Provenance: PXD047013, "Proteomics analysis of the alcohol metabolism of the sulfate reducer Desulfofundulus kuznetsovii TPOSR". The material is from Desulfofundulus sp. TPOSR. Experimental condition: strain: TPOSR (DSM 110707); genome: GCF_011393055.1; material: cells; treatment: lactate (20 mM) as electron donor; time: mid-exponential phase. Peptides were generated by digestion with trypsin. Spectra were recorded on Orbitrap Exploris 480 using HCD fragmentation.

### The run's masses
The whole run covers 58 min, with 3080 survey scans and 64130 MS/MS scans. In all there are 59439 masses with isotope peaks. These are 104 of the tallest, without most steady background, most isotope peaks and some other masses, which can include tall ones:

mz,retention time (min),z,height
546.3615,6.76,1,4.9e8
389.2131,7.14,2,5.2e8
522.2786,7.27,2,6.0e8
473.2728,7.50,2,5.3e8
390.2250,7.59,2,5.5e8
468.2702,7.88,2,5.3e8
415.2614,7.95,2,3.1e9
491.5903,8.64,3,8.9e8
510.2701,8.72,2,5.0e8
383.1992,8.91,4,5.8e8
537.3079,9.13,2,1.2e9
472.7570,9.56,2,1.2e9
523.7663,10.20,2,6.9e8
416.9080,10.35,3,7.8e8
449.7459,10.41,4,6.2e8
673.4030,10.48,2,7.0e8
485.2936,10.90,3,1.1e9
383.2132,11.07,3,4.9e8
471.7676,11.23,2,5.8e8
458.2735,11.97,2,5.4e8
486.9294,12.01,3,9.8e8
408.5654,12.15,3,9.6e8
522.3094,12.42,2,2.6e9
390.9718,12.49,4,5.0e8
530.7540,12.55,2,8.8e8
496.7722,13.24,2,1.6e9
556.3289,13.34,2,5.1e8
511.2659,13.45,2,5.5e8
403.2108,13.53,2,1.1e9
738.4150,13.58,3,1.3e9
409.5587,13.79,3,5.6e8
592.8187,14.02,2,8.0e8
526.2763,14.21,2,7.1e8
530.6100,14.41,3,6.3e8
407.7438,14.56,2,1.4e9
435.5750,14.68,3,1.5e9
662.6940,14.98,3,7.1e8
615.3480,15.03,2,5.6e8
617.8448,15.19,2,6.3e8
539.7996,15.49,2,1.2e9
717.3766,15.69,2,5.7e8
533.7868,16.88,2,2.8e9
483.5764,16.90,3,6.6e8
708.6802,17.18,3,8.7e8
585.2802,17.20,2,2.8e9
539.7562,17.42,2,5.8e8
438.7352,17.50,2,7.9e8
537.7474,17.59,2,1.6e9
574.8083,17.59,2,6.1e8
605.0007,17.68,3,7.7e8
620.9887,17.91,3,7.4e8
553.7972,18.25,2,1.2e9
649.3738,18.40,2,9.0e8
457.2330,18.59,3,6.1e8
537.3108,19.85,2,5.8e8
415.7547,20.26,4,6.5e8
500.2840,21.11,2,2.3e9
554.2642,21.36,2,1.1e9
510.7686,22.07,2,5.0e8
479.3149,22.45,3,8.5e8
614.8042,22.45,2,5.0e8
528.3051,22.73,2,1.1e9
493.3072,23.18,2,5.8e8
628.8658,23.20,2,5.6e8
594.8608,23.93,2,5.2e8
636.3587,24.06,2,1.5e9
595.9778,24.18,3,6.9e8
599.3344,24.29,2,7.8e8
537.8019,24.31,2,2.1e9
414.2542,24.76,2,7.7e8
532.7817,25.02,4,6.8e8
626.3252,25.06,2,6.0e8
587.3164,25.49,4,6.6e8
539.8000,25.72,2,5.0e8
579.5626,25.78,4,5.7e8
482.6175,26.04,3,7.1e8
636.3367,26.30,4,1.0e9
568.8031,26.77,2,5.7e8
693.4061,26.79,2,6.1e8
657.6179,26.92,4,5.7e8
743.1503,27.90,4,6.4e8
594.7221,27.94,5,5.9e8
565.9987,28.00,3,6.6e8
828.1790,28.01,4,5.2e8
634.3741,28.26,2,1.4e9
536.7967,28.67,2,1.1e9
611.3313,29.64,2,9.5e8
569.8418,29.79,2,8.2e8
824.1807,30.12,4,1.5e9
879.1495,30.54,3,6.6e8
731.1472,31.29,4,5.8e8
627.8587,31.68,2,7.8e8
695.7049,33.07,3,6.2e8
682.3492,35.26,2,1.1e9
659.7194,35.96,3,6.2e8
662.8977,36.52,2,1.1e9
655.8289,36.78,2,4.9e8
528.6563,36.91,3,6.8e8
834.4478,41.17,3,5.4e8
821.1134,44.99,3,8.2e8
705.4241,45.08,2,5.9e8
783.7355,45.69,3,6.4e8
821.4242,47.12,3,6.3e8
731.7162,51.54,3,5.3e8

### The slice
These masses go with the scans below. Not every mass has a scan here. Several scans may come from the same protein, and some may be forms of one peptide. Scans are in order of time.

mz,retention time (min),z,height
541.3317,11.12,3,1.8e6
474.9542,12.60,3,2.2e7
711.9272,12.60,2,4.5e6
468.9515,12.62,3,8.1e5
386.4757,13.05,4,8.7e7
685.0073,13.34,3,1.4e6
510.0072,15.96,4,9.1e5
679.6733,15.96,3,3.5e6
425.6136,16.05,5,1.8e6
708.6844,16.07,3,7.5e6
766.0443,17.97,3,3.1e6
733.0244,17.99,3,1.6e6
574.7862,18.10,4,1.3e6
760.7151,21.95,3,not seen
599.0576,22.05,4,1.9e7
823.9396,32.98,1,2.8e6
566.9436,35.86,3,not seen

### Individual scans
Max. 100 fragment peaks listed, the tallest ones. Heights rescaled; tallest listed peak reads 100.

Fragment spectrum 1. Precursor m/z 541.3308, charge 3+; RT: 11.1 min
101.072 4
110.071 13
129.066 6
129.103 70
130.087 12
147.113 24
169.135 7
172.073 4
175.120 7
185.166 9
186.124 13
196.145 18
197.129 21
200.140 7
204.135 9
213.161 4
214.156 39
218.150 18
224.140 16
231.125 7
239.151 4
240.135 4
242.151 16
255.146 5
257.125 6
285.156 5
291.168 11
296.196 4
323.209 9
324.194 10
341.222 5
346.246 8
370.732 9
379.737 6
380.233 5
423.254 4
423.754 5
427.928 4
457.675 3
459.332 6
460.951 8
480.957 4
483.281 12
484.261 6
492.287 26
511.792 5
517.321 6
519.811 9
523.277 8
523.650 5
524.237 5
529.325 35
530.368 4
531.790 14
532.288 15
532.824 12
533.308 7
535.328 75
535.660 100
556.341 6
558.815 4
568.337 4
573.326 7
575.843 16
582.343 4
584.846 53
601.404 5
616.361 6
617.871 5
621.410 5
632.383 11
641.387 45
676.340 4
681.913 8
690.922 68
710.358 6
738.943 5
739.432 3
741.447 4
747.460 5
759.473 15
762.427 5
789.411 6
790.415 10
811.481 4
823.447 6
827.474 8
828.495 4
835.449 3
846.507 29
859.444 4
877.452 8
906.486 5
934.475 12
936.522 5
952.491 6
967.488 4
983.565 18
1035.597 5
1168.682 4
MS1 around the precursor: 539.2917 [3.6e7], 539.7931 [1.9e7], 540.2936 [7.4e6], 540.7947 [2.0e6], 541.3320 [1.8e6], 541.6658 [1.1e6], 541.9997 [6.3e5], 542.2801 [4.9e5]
Call: QIVIGKHSGTAALKAK
Confidence in the match: very high
Close rivals: nothing close
Assigned peaks: 147.11 (y_1 +K); 218.15 (y_2 +A); 346.25 (y_3 +K); 459.33 (y_4 +L); 530.37 (y_5 +A); 601.40 (y_6 +A); 759.47 (y_8 +GT); 846.51 (y_9 +S); 423.75 (y_9^2); 983.57 (y_10 +H); 492.29 (y_10^2); 1168.68 (y_12 +GK); 584.85 (y_12^2); 641.39 (y_13^2 +I); 427.93 (y_13^3); 690.92 (y_14^2 +V); 460.95 (y_14^3); 747.46 (y_15^2 +I); 242.15 (b_2 +QI); 341.22 (b_3 +V); 129.10 (y_1-H2O); 130.09 (y_1-NH3); 200.14 (y_2-H2O); 828.50 (y_9-H2O); 483.28 (y_10-H2O^2); 575.84 (y_12-H2O^2); 632.38 (y_13-H2O^2); 681.91 (y_14-H2O^2); 224.14 (b_2-H2O); 323.21 (b_3-H2O); 324.19 (b_3-NH3); 621.41 (b_6-H2O); 379.74 (b_7-H2O^2); 423.25 (b_8-H2O^2); 573.33 (b_12-H2O^2); 101.07 (a_1); 214.16 (a_2); 535.33 (precursor-H2O^3); 535.66 (precursor-NH3^3); 185.17 (internal-IV-CO); 186.12 (internal-GK); 213.16 (internal-IV); 110.07 (imm(H))

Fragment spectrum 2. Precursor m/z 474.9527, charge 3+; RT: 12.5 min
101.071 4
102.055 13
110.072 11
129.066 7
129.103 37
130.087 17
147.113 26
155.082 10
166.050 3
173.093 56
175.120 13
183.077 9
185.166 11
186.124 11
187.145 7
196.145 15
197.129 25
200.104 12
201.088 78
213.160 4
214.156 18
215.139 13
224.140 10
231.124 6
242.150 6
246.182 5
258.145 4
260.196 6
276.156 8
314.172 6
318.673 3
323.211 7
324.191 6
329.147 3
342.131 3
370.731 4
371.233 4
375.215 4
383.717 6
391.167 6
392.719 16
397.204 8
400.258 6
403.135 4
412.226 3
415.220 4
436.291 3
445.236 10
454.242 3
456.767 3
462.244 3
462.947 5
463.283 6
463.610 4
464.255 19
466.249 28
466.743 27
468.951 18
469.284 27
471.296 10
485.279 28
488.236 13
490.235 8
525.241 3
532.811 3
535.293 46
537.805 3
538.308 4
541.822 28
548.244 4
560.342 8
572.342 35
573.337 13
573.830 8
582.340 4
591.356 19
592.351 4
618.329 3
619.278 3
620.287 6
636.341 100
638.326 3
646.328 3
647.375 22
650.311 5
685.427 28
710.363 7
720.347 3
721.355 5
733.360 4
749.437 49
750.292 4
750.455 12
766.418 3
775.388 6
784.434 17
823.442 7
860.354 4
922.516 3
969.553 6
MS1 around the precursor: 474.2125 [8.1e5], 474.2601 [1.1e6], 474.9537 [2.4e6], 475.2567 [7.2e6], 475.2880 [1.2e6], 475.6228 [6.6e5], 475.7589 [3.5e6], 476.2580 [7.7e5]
Against scan 1, the neutral mass is about 199.13 Da lighter. Recurring here: that scan's b_2 and y_1. Shifted by that mass, divided by the ion's charge: scan 1's y_4 to 260.20 (y_2 here), y_8 to 560.34 (y_6 here), y_9 to 647.38 (y_7 here), y_9^2 to 324.19 (y_7^2 here), y_10 to 784.43 (y_8 here).
Call: QIVIGKHSGTAALK
Confidence in the match: very high
Close rivals: nothing close
Assigned peaks: 147.11 (y_1 +K); 260.20 (y_2 +L); 560.34 (y_6); 647.38 (y_7 +S); 324.19 (y_7^2); 784.43 (y_8 +H); 392.72 (y_8^2); 456.77 (y_9^2 +K); 969.55 (y_10 +G); 485.28 (y_10^2); 541.82 (y_11^2 +I); 591.36 (y_12^2 +V); 242.15 (b_2 +QI); 129.10 (y_1-H2O); 130.09 (y_1-NH3); 766.42 (y_8-H2O); 383.72 (y_8-H2O^2); 532.81 (y_11-H2O^2); 224.14 (b_2-H2O); 323.21 (b_3-H2O); 436.29 (b_4-H2O); 537.81 (b_11-H2O^2); 101.07 (a_1); 214.16 (a_2); 468.95 (precursor-H2O^3); 110.07 (imm(H)); 469.28 (precursor-H2O^3 iso1); 538.31 (b_11-H2O^2 iso1)
Probable co-eluting peptide: AEITAAM(ox)VK [z=2] - 201.09 (b_2); 246.18 (y_2); 314.17 (b_3); 415.22 (b_4); 464.26 (y_4); 535.29 (y_5); 636.34 (y_6)

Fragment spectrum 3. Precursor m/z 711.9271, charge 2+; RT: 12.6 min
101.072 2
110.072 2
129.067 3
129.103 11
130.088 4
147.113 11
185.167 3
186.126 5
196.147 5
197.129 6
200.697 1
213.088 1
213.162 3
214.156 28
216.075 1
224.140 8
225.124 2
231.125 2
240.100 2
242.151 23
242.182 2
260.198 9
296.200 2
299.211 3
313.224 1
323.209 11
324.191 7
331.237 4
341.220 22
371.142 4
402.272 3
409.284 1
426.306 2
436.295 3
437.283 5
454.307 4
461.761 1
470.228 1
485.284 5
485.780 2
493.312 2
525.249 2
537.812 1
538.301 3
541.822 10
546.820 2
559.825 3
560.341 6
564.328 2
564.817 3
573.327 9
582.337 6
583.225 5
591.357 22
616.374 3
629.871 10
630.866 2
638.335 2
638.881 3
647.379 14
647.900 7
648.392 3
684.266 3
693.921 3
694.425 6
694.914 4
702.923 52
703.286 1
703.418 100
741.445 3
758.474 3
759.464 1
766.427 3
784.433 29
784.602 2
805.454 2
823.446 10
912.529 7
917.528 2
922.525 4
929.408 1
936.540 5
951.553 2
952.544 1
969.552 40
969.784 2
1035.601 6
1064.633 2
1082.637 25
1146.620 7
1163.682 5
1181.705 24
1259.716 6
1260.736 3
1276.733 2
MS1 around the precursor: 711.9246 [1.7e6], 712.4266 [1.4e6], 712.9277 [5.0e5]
The same neutral mass as scan 2, at another charge and at about the same time. Recurring here: scan 2's y_6, y_7, y_7^2, y_8, y_10, y_10^2, y_11^2 and y_12^2.
Call: QIVIGKHSGTAALK
Confidence in the match: very high
Close rivals: nothing close
Assigned peaks: 147.11 (y_1 +K); 260.20 (y_2 +L); 331.24 (y_3 +A); 402.27 (y_4 +A); 560.34 (y_6 +GT); 647.38 (y_7 +S); 324.19 (y_7^2); 784.43 (y_8 +H); 912.53 (y_9 +K); 969.55 (y_10 +G); 485.28 (y_10^2); 1082.64 (y_11 +I); 541.82 (y_11^2); 1181.71 (y_12 +V); 591.36 (y_12^2); 647.90 (y_13^2 +I); 242.15 (b_2 +QI); 341.22 (b_3 +V); 454.31 (b_4 +I); 546.82 (b_11^2); 582.34 (b_12^2 +A); 1276.73 (b_13 +L); 638.88 (b_13^2); 129.10 (y_1-H2O); 130.09 (y_1-NH3); 766.43 (y_8-H2O); 951.55 (y_10-H2O); 1064.63 (y_11-H2O); 224.14 (b_2-H2O); 225.12 (b_2-NH3); 323.21 (b_3-H2O); 436.30 (b_4-H2O); 437.28 (b_4-NH3); 493.31 (b_5-H2O); 758.47 (b_7-H2O); 759.46 (b_7-NH3); 537.81 (b_11-H2O^2); 538.30 (b_11-NH3^2); 1146.62 (b_12-NH3); 573.33 (b_12-H2O^2); 1259.72 (b_13-NH3); 629.87 (b_13-H2O^2); 101.07 (a_1); 214.16 (a_2); 313.22 (a_3); 426.31 (a_4); 702.92 (precursor-H2O^2); 703.42 (precursor-NH3^2); 185.17 (internal-IV-CO); 186.13 (internal-GK); 213.16 (internal-IV); 299.21 (internal-IGK); 110.07 (imm(H))

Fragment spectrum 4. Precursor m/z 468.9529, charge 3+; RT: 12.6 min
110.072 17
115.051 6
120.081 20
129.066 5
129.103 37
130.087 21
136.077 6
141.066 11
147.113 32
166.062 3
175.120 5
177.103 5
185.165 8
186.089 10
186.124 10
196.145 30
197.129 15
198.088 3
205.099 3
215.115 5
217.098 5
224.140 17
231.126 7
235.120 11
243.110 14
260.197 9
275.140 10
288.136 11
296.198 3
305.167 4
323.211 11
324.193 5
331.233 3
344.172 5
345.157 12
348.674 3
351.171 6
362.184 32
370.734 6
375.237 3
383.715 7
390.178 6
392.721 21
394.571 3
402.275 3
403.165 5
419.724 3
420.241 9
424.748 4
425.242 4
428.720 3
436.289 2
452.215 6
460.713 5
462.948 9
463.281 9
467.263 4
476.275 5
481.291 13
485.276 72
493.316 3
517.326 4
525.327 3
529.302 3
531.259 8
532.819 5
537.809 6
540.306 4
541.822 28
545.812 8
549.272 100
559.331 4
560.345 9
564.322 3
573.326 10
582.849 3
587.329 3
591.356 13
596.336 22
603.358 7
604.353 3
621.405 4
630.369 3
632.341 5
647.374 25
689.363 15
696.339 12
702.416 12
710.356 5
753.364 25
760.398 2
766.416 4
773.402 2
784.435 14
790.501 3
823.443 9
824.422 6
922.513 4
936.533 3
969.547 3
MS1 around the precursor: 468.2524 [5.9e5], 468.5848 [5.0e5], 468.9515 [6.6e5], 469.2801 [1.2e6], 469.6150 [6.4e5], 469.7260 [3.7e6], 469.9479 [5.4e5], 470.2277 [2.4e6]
Call: unassigned

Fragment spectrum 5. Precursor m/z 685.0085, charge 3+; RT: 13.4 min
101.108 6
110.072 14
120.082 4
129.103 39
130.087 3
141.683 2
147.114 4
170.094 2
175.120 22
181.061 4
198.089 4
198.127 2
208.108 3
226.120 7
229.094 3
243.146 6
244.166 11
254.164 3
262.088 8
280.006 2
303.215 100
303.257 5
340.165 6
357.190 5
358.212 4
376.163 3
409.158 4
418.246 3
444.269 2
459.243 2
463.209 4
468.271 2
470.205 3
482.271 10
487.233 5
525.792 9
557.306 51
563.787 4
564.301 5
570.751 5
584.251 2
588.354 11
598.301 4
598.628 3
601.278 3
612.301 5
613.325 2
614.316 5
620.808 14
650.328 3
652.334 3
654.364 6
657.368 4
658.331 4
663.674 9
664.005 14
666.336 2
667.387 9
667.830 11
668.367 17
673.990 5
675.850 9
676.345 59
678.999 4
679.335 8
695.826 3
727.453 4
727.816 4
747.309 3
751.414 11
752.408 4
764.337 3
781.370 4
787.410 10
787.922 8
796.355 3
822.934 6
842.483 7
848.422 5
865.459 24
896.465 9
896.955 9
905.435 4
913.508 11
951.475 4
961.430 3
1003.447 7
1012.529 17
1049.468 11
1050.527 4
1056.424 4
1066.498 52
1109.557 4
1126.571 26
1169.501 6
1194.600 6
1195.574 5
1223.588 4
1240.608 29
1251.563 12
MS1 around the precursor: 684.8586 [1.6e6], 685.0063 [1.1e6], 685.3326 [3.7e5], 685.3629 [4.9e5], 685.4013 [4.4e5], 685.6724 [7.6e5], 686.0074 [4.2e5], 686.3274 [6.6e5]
Call: NM(ox)FAHESGIHADGALKNPK
Confidence in the match: very high
Close rivals: nothing close
Assigned peaks: 147.11 (y_1 +K); 244.17 (y_2 +P); 358.21 (y_3 +N); 727.45 (y_7); 842.48 (y_8 +D); 913.51 (y_9 +A); 525.79 (y_10^2 +H); 654.36 (y_13^2 +SGI); 787.41 (y_15^2 +HE); 822.93 (y_16^2 +A); 896.47 (y_17^2 +F); 262.09 (b_2 +NM(ox)); 409.16 (b_3 +F); 1003.45 (b_9); 570.75 (b_10^2 +H); 727.82 (b_14^2); 905.44 (b_17^2 +LKN); 129.10 (y_1-H2O); 130.09 (y_1-NH3); 198.09 (b_2-CH4SO); 663.67 (precursor-CH4SO^3); 679.00 (precursor-H2O^3); 679.34 (precursor-NH3^3); 101.11 (imm(K)); 110.07 (imm(H)); 120.08 (imm(F)); 664.01 (precursor-CH4SO^3 iso1)

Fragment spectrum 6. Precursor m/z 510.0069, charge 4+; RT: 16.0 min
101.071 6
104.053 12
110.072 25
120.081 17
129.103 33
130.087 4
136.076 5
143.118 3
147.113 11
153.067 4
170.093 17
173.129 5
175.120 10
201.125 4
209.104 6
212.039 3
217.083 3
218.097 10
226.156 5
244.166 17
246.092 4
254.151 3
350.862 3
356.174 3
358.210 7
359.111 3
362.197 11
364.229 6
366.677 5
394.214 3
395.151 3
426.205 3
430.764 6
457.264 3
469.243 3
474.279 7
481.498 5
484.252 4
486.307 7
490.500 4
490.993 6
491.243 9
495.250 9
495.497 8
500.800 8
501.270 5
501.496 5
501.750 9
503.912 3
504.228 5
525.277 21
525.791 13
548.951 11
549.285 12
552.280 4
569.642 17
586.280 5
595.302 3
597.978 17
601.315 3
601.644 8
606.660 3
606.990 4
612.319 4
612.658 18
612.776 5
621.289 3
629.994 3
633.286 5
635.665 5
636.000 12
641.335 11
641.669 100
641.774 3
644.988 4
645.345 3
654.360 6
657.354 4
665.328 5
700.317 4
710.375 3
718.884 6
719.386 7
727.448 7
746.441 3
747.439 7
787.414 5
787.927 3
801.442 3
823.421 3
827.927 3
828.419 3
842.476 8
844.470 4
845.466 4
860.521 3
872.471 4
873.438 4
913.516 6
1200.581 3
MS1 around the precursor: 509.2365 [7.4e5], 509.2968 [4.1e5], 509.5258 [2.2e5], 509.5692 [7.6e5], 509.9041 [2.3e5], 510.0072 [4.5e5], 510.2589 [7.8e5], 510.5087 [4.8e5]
Compared with scan 5, this peptide measures about 16.01 Da lighter. Recurring here: that scan's y_2, y_3, y_7, y_8, y_9, y_10^2, y_13^2 and y_15^2.
Call: NMFAHESGIHADGALKNPK
Confidence in the match: very high
Close rivals: nothing close
Assigned peaks: 147.11 (y_1 +K); 244.17 (y_2 +P); 358.21 (y_3 +N); 486.31 (y_4 +K); 727.45 (y_7 +GAL); 364.23 (y_7^2); 842.48 (y_8 +D); 913.52 (y_9 +A); 457.26 (y_9^2); 525.79 (y_10^2 +H); 350.86 (y_10^3); 654.36 (y_13^2 +SGI); 718.88 (y_14^2 +E); 787.41 (y_15^2 +H); 525.28 (y_15^3); 548.95 (y_16^3 +A); 597.98 (y_17^3 +F); 481.50 (y_18^4 +M); 246.09 (b_2 +NM); 129.10 (y_1-H2O); 130.09 (y_1-NH3); 226.16 (y_2-H2O); 710.38 (y_14-NH3^2); 218.10 (a_2); 356.17 (internal-FAH); 104.05 (imm(M)); 110.07 (imm(H)); 120.08 (imm(F)); 549.29 (y_16^3 iso1); 719.39 (y_14^2 iso1)

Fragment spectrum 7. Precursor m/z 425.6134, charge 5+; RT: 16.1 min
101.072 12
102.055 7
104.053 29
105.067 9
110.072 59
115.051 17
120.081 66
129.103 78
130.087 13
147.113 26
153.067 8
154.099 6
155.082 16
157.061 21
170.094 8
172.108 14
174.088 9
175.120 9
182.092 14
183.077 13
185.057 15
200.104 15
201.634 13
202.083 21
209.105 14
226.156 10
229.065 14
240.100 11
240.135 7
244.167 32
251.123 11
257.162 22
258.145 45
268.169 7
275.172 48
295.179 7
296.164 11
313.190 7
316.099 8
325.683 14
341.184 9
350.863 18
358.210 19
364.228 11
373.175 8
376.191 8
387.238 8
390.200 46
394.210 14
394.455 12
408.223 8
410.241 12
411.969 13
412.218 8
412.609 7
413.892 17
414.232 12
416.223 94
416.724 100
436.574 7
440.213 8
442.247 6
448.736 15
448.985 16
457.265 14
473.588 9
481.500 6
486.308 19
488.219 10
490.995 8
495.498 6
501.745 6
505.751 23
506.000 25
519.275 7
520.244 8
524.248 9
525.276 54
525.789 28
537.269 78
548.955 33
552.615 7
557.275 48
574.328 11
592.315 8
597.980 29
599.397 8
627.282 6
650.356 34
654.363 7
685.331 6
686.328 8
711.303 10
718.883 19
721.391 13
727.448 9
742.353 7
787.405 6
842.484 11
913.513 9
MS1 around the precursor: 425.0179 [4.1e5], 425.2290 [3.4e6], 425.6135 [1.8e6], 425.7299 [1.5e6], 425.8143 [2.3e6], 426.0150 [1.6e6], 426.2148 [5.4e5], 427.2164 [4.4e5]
Relative to scan 6, this peptide measures about 87.03 Da heavier. Recurring here: scan 6's y_10^2, y_10^3, y_13^2, y_14^2, y_15^2, y_15^3, y_16^3 and y_17^3.
Call: SNMFAHESGIHADGALKNPK
Confidence in the match: very high
Close rivals: nothing close
Assigned peaks: 147.11 (y_1 +K); 244.17 (y_2 +P); 358.21 (y_3 +N); 486.31 (y_4 +K); 599.40 (y_5 +L); 727.45 (y_7 +GA); 364.23 (y_7^2); 842.48 (y_8 +D); 913.51 (y_9 +A); 457.27 (y_9^2); 525.79 (y_10^2 +H); 350.86 (y_10^3); 654.36 (y_13^2 +SGI); 436.57 (y_13^3); 718.88 (y_14^2 +E); 787.41 (y_15^2 +H); 525.28 (y_15^3); 548.96 (y_16^3 +A); 597.98 (y_17^3 +F); 202.08 (b_2 +SN); 129.10 (y_1-H2O); 130.09 (y_1-NH3); 226.16 (y_2-H2O); 341.18 (y_3-NH3); 185.06 (b_2-NH3); 316.10 (b_3-NH3); 174.09 (a_2); 240.14 (internal-SGI-H2O); 258.15 (internal-SGI); 102.06 (imm(E)); 104.05 (imm(M)); 110.07 (imm(H)); 120.08 (imm(F))

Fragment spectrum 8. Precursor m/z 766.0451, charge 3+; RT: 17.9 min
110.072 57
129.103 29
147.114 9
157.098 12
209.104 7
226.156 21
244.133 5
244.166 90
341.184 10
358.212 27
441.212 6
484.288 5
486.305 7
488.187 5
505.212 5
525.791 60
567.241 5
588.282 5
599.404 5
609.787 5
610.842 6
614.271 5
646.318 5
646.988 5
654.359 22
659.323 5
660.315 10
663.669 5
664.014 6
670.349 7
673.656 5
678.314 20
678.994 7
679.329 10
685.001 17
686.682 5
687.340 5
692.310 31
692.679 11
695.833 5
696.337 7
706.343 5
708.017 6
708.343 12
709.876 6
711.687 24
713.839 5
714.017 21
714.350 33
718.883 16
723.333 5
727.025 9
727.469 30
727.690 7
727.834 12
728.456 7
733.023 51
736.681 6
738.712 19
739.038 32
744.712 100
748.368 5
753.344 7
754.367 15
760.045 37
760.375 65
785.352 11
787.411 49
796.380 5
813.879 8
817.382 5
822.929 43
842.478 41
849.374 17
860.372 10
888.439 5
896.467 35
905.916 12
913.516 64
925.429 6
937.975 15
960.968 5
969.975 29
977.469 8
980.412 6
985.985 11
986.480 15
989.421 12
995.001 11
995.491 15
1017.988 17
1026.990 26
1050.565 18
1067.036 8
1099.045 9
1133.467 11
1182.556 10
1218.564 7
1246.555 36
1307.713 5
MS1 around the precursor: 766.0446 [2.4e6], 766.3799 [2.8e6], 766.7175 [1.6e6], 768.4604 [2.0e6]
Relative to scan 5, the neutral mass is about 243.11 Da heavier. Recurring here: that scan's y_3, y_8, y_9, y_10^2, y_13^2, y_15^2, y_16^2 and y_17^2. Moved by the same mass, divided by the ion's charge: that scan's b_9 to 1246.56 (b_12 here), b_10^2 to 692.31 (b_13^2 here), b_14^2 to 849.37 (b_17^2 here), b_17^2 to 1026.99 (b_20^2 here).
Call: VGSNM(ox)FAHESGIHADGALKNPK
Confidence in the match: very high
Close rivals: nothing close
Assigned peaks: 147.11 (y_1 +K); 244.17 (y_2 +P); 358.21 (y_3 +N); 486.31 (y_4 +K); 842.48 (y_8); 913.52 (y_9 +A); 1050.57 (y_10 +H); 525.79 (y_10^2); 610.84 (y_12^2 +GI); 1307.71 (y_13 +S); 654.36 (y_13^2); 718.88 (y_14^2 +E); 787.41 (y_15^2 +H); 822.93 (y_16^2 +A); 896.47 (y_17^2 +F); 685.00 (y_19^3 +NM(ox)); 714.02 (y_20^3 +S); 1099.05 (y_21^2 +G); 733.02 (y_21^3); 157.10 (b_2 +VG); 244.13 (b_3 +S); 505.21 (b_5 +NM(ox)); 860.37 (b_8 +FAH); 989.42 (b_9 +E); 1133.47 (b_11 +SG); 567.24 (b_11^2); 1246.56 (b_12 +I); 692.31 (b_13^2 +H); 727.83 (b_14^2 +A); 785.35 (b_15^2 +D); 849.37 (b_17^2 +GA); 905.92 (b_18^2 +L); 969.98 (b_19^2 +K); 1026.99 (b_20^2 +N); 226.16 (y_2-H2O); 341.18 (y_3-NH3); 709.88 (y_14-H2O^2); 1067.04 (y_21-CH4SO^2); 441.21 (b_5-CH4SO); 488.19 (b_5-NH3); 588.28 (b_6-CH4SO); 659.32 (b_7-CH4SO); 796.38 (b_8-CH4SO); 1182.56 (b_12-CH4SO); 960.97 (b_19-H2O^2); 1017.99 (b_20-H2O^2); 129.10 (a_2); 1218.56 (a_12); 744.71 (precursor-CH4SO^3); 760.05 (precursor-H2O^3); 760.38 (precursor-NH3^3); 209.10 (internal-AH); 110.07 (imm(H)); 714.35 (y_20^3 iso1)

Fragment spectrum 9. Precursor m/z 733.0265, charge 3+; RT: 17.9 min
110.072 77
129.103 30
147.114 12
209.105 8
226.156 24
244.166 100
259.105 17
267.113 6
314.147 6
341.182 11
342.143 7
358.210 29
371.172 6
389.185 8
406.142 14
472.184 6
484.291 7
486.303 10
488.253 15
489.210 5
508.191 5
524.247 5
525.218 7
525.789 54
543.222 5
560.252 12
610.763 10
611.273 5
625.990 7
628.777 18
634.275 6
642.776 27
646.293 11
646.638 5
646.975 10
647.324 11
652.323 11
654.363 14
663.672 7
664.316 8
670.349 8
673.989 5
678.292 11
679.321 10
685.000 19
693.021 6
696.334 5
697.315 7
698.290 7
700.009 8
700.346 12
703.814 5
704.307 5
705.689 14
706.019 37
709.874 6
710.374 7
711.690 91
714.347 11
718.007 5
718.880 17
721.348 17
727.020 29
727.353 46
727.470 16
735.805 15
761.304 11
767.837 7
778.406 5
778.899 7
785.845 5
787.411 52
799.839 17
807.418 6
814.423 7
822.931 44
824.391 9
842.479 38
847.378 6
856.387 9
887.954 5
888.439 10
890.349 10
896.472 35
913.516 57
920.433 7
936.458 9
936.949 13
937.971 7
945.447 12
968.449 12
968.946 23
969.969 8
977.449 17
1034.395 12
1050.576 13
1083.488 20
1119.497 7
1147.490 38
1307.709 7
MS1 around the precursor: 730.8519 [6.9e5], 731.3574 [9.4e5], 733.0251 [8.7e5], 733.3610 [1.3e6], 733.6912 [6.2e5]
Against scan 8, the neutral mass is about 99.06 Da lighter. The two peak together, so the shorter may have broken off the longer in the ion source. Shared peaks include scan 8's y_10^2, y_13, y_13^2, y_14^2, y_15^2, y_16^2, y_17^2 and y_19^3. Moved by the same mass, divided by the ion's charge: that scan's b_8 to 761.30 (b_7 here), b_9 to 890.35 (b_8 here), b_11 to 1034.40 (b_10 here), b_12 to 1147.49 (b_11 here), b_13^2 to 642.78 (b_12^2 here).
Call: GSNM(ox)FAHESGIHADGALKNPK
Confidence in the match: very high
Close rivals: nothing close
Assigned peaks: 147.11 (y_1 +K); 244.17 (y_2 +P); 358.21 (y_3 +N); 486.30 (y_4 +K); 842.48 (y_8); 913.52 (y_9 +A); 1050.58 (y_10 +H); 525.79 (y_10^2); 1307.71 (y_13 +SGI); 654.36 (y_13^2); 718.88 (y_14^2 +E); 787.41 (y_15^2 +H); 822.93 (y_16^2 +A); 896.47 (y_17^2 +F); 969.97 (y_18^2 +M(ox)); 685.00 (y_19^3 +N); 259.11 (b_3 +GSN); 406.14 (b_4 +M(ox)); 761.30 (b_7 +FAH); 890.35 (b_8 +E); 1034.40 (b_10 +SG); 1147.49 (b_11 +I); 642.78 (b_12^2 +H); 678.29 (b_13^2 +A); 735.81 (b_14^2 +D); 799.84 (b_16^2 +GA); 856.39 (b_17^2 +L); 920.43 (b_18^2 +K); 977.45 (b_19^2 +N); 129.10 (y_1-H2O); 226.16 (y_2-H2O); 341.18 (y_3-NH3); 709.87 (y_14-H2O^2); 710.37 (y_14-NH3^2); 778.41 (y_15-H2O^2); 778.90 (y_15-NH3^2); 814.42 (y_16-NH3^2); 887.95 (y_17-NH3^2); 342.14 (b_4-CH4SO); 489.21 (b_5-CH4SO); 560.25 (b_6-CH4SO); 1083.49 (b_11-CH4SO); 847.38 (b_17-H2O^2); 968.45 (b_19-H2O^2); 968.95 (b_19-NH3^2); 1119.50 (a_11); 711.69 (precursor-CH4SO^3); 727.02 (precursor-H2O^3); 727.35 (precursor-NH3^3); 209.11 (internal-AH); 110.07 (imm(H))

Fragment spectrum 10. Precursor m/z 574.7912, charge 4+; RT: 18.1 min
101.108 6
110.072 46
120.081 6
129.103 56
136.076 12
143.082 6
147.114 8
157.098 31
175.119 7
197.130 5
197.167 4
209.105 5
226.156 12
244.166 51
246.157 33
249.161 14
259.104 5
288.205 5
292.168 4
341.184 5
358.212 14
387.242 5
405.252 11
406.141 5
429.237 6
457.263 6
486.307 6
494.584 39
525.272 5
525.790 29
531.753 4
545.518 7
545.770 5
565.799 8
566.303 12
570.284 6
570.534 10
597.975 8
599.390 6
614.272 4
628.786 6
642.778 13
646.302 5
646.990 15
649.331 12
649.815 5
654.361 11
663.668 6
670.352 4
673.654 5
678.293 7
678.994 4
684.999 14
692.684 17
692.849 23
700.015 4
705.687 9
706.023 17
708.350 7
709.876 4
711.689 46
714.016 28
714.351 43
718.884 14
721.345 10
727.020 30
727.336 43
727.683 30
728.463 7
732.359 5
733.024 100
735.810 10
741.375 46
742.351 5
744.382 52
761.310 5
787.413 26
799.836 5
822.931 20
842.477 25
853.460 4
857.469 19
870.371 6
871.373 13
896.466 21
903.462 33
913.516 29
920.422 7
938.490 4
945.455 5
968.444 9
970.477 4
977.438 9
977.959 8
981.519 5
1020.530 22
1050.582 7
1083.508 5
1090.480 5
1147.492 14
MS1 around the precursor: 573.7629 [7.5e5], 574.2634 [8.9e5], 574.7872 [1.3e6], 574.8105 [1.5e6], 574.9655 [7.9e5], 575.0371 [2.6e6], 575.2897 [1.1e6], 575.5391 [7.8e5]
Same neutral mass as scan 8, at another charge and at about the same time. Recurring here: that scan's y_10^2, y_13^2, y_14^2, y_15^2, y_16^2, y_17^2, y_20^3 and y_21^3.
Call: VGSNM(ox)FAHESGIHADGALKNPK
Confidence in the match: high
Close rivals: nothing close
Assigned peaks: 147.11 (y_1 +K); 244.17 (y_2 +P); 358.21 (y_3 +N); 486.31 (y_4 +K); 599.39 (y_5 +L); 842.48 (y_8 +DGA); 913.52 (y_9 +A); 457.26 (y_9^2); 1050.58 (y_10 +H); 525.79 (y_10^2); 654.36 (y_13^2 +SGI); 718.88 (y_14^2 +E); 787.41 (y_15^2 +H); 525.27 (y_15^3); 822.93 (y_16^2 +A); 896.47 (y_17^2 +F); 597.98 (y_17^3); 646.99 (y_18^3 +M(ox)); 714.02 (y_20^3 +SN); 733.02 (y_21^3 +G); 157.10 (b_2 +VG); 685.00 (b_20^3); 226.16 (y_2-H2O); 341.18 (y_3-NH3); 709.88 (y_14-H2O^2); 129.10 (a_2); 570.28 (precursor-H2O^4); 570.53 (precursor-NH3^4); 209.11 (internal-AH); 259.10 (internal-GSN); 406.14 (internal-GSNM(ox)); 101.11 (imm(K)); 110.07 (imm(H)); 120.08 (imm(F)); 714.35 (y_20^3 iso1)

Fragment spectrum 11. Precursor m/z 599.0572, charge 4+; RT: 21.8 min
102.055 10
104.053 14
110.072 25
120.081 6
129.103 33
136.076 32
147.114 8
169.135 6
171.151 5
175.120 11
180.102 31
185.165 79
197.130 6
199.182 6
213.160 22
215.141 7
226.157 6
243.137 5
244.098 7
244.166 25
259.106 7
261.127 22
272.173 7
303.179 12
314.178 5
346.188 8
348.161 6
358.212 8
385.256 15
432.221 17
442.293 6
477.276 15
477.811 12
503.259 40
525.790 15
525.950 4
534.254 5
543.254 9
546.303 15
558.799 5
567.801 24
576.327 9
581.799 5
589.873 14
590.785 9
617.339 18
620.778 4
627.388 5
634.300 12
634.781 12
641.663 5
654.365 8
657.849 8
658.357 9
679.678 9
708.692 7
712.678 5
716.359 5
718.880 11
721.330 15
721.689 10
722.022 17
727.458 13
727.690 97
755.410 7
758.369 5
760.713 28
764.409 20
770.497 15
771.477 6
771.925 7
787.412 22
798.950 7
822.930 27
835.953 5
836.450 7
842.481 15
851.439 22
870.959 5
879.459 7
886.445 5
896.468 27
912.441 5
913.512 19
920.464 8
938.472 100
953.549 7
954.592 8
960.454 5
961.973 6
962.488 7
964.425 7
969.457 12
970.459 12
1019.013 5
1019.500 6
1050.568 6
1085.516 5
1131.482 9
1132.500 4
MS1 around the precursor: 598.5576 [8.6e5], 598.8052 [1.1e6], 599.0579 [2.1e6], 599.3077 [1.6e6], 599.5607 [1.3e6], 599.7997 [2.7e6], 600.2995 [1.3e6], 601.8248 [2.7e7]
Compared with scan 7, this peptide measures about 269.17 Da heavier. The peaks in common include scan 7's y_3, y_7, y_8, y_9, y_10^2, y_13^2, y_14^2 and y_15^2.
Call: IVGSNMFAHESGIHADGALKNPK
Confidence in the match: very high
Close rivals: nothing close
Assigned peaks: 147.11 (y_1 +K); 244.17 (y_2 +P); 358.21 (y_3 +N); 727.46 (y_7); 842.48 (y_8 +D); 913.51 (y_9 +A); 1050.57 (y_10 +H); 525.79 (y_10^2); 654.37 (y_13^2 +SGI); 718.88 (y_14^2 +E); 787.41 (y_15^2 +H); 822.93 (y_16^2 +A); 896.47 (y_17^2 +F); 961.97 (y_18^2 +M); 641.66 (y_18^3); 1019.01 (y_19^2 +N); 679.68 (y_19^3); 708.69 (y_20^3 +S); 727.69 (y_21^3 +G); 760.71 (y_22^3 +V); 213.16 (b_2 +IV); 129.10 (y_1-H2O); 226.16 (y_2-H2O); 185.17 (a_2); 259.11 (internal-GSN); 102.06 (imm(E)); 104.05 (imm(M)); 110.07 (imm(H)); 120.08 (imm(F))

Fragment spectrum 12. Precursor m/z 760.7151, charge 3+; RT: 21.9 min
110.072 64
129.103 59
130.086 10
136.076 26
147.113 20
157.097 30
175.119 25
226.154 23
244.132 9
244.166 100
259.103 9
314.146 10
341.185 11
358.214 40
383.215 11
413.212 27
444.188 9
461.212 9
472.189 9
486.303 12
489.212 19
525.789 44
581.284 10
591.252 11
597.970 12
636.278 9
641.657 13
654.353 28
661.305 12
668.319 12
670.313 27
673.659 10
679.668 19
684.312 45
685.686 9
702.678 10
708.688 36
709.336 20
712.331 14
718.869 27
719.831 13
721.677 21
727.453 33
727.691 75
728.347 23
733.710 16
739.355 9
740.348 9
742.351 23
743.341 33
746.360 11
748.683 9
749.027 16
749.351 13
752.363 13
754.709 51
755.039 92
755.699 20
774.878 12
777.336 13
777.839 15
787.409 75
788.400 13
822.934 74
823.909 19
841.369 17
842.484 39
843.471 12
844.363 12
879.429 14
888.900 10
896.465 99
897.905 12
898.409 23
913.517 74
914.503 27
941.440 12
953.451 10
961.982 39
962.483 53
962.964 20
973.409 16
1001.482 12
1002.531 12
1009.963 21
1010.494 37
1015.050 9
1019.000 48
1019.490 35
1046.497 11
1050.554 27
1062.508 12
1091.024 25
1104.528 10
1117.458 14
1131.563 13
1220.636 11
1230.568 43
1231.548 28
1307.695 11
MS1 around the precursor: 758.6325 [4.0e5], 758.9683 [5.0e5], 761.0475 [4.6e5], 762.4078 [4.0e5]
Compared with scan 8, the neutral mass is about 15.99 Da lighter. The peaks in common include scan 8's y_10, y_10^2, y_13, y_13^2, y_14^2, y_15^2, y_16^2 and y_17^2. Shifted by that mass: that scan's b_5 to 489.21, b_8 to 844.36, b_9 to 973.41, b_11 to 1117.46, b_12 to 1230.57.
Call: VGSNMFAHESGIHADGALKNPK
Confidence in the match: very high
Close rivals: nothing close
Assigned peaks: 147.11 (y_1 +K); 244.17 (y_2 +P); 358.21 (y_3 +N); 486.30 (y_4 +K); 727.45 (y_7 +GAL); 842.48 (y_8 +D); 913.52 (y_9 +A); 1050.55 (y_10 +H); 525.79 (y_10^2); 1307.70 (y_13 +SGI); 654.35 (y_13^2); 718.87 (y_14^2 +E); 787.41 (y_15^2 +H); 822.93 (y_16^2 +A); 896.47 (y_17^2 +F); 679.67 (y_19^3 +NM); 1062.51 (y_20^2 +S); 1091.02 (y_21^2 +G); 727.69 (y_21^3); 157.10 (b_2 +VG); 244.13 (b_3 +S); 489.21 (b_5 +NM); 636.28 (b_6 +F); 844.36 (b_8 +AH); 973.41 (b_9 +E); 1117.46 (b_11 +SG); 1230.57 (b_12 +I); 684.31 (b_13^2 +H); 719.83 (b_14^2 +A); 777.34 (b_15^2 +D); 841.37 (b_17^2 +GA); 897.91 (b_18^2 +L); 961.98 (b_19^2 +K); 1019.00 (b_20^2 +N); 130.09 (y_1-NH3); 226.15 (y_2-H2O); 341.19 (y_3-NH3); 1010.49 (y_19-NH3^2); 472.19 (b_5-NH3); 888.90 (b_18-H2O^2); 953.45 (b_19-NH3^2); 1009.96 (b_20-H2O^2); 129.10 (a_2); 754.71 (precursor-H2O^3); 755.04 (precursor-NH3^3); 259.10 (internal-GSN); 110.07 (imm(H)); 777.84 (b_15^2 iso1); 898.41 (b_18^2 iso1); 962.48 (b_19^2 iso1)

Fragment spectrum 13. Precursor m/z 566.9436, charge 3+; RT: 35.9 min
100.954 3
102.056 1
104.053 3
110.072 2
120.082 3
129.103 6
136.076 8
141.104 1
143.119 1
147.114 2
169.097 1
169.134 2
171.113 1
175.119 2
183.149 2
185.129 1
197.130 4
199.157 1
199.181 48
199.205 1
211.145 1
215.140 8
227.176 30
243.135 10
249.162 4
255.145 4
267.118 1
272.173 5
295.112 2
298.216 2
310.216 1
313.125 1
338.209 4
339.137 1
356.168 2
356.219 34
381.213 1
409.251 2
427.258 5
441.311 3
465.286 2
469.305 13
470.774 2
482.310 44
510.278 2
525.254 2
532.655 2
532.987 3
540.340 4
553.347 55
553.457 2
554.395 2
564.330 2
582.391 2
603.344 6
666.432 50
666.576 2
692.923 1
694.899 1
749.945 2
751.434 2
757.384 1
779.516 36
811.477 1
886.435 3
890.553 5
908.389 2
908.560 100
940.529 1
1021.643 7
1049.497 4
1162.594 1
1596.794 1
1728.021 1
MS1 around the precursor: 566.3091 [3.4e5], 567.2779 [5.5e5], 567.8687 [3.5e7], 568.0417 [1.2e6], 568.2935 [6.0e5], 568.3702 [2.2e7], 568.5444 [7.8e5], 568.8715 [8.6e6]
Call: ELMYIYEDYFGKK
Confidence in the match: high
Close rivals: nothing close
Assigned peaks: 147.11 (y_1 +K); 886.44 (y_7); 1049.50 (y_8 +Y); 525.25 (y_8^2); 1162.59 (y_9 +I); 243.14 (b_2 +EL); 129.10 (y_1-H2O); 356.17 (b_3-H2O); 102.06 (a_1); 215.14 (a_2); 104.05 (imm(M)); 120.08 (imm(F)); 136.08 (imm(Y))

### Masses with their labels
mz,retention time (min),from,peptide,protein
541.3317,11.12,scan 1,QIVIGKHSGTAALKAK,Homocitrate synthase NifV (A0A1M6IT90)
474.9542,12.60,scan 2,QIVIGKHSGTAALK,Homocitrate synthase NifV (A0A1M6IT90)
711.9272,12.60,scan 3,QIVIGKHSGTAALK,Homocitrate synthase NifV (A0A1M6IT90)
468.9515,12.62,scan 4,not assigned,-
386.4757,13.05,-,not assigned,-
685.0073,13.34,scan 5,NM(ox)FAHESGIHADGALKNPK,Homocitrate synthase NifV (A0A1M6IT90)
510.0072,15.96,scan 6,NMFAHESGIHADGALKNPK,Homocitrate synthase NifV (A0A1M6IT90)
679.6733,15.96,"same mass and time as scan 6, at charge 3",NMFAHESGIHADGALKNPK,Homocitrate synthase NifV (A0A1M6IT90)
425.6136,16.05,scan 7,SNMFAHESGIHADGALKNPK,Homocitrate synthase NifV (A0A1M6IT90)
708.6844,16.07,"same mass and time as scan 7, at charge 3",SNMFAHESGIHADGALKNPK,Homocitrate synthase NifV (A0A1M6IT90)
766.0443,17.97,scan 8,VGSNM(ox)FAHESGIHADGALKNPK,Homocitrate synthase NifV (A0A1M6IT90)
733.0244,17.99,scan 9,GSNM(ox)FAHESGIHADGALKNPK,Homocitrate synthase NifV (A0A1M6IT90)
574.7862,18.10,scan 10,VGSNM(ox)FAHESGIHADGALKNPK,Homocitrate synthase NifV (A0A1M6IT90)
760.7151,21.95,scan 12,VGSNMFAHESGIHADGALKNPK,Homocitrate synthase NifV (A0A1M6IT90)
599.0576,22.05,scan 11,IVGSNMFAHESGIHADGALKNPK,Homocitrate synthase NifV (A0A1M6IT90)
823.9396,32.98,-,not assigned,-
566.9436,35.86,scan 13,ELMYIYEDYFGKK,Homocitrate synthase NifV (A0A1M6IT90)

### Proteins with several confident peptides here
- Scans 1, 2, 3, 5, 6, 7, 8, 9, 10, 11, 12 and 13: 8 peptides of Homocitrate synthase NifV (SAMN02745219_02409, A0A1M6IT90, Desulfofundulus thermosubterraneus). These scans cover residues 289-311, 326-341 and 376-388 of its 388 residues.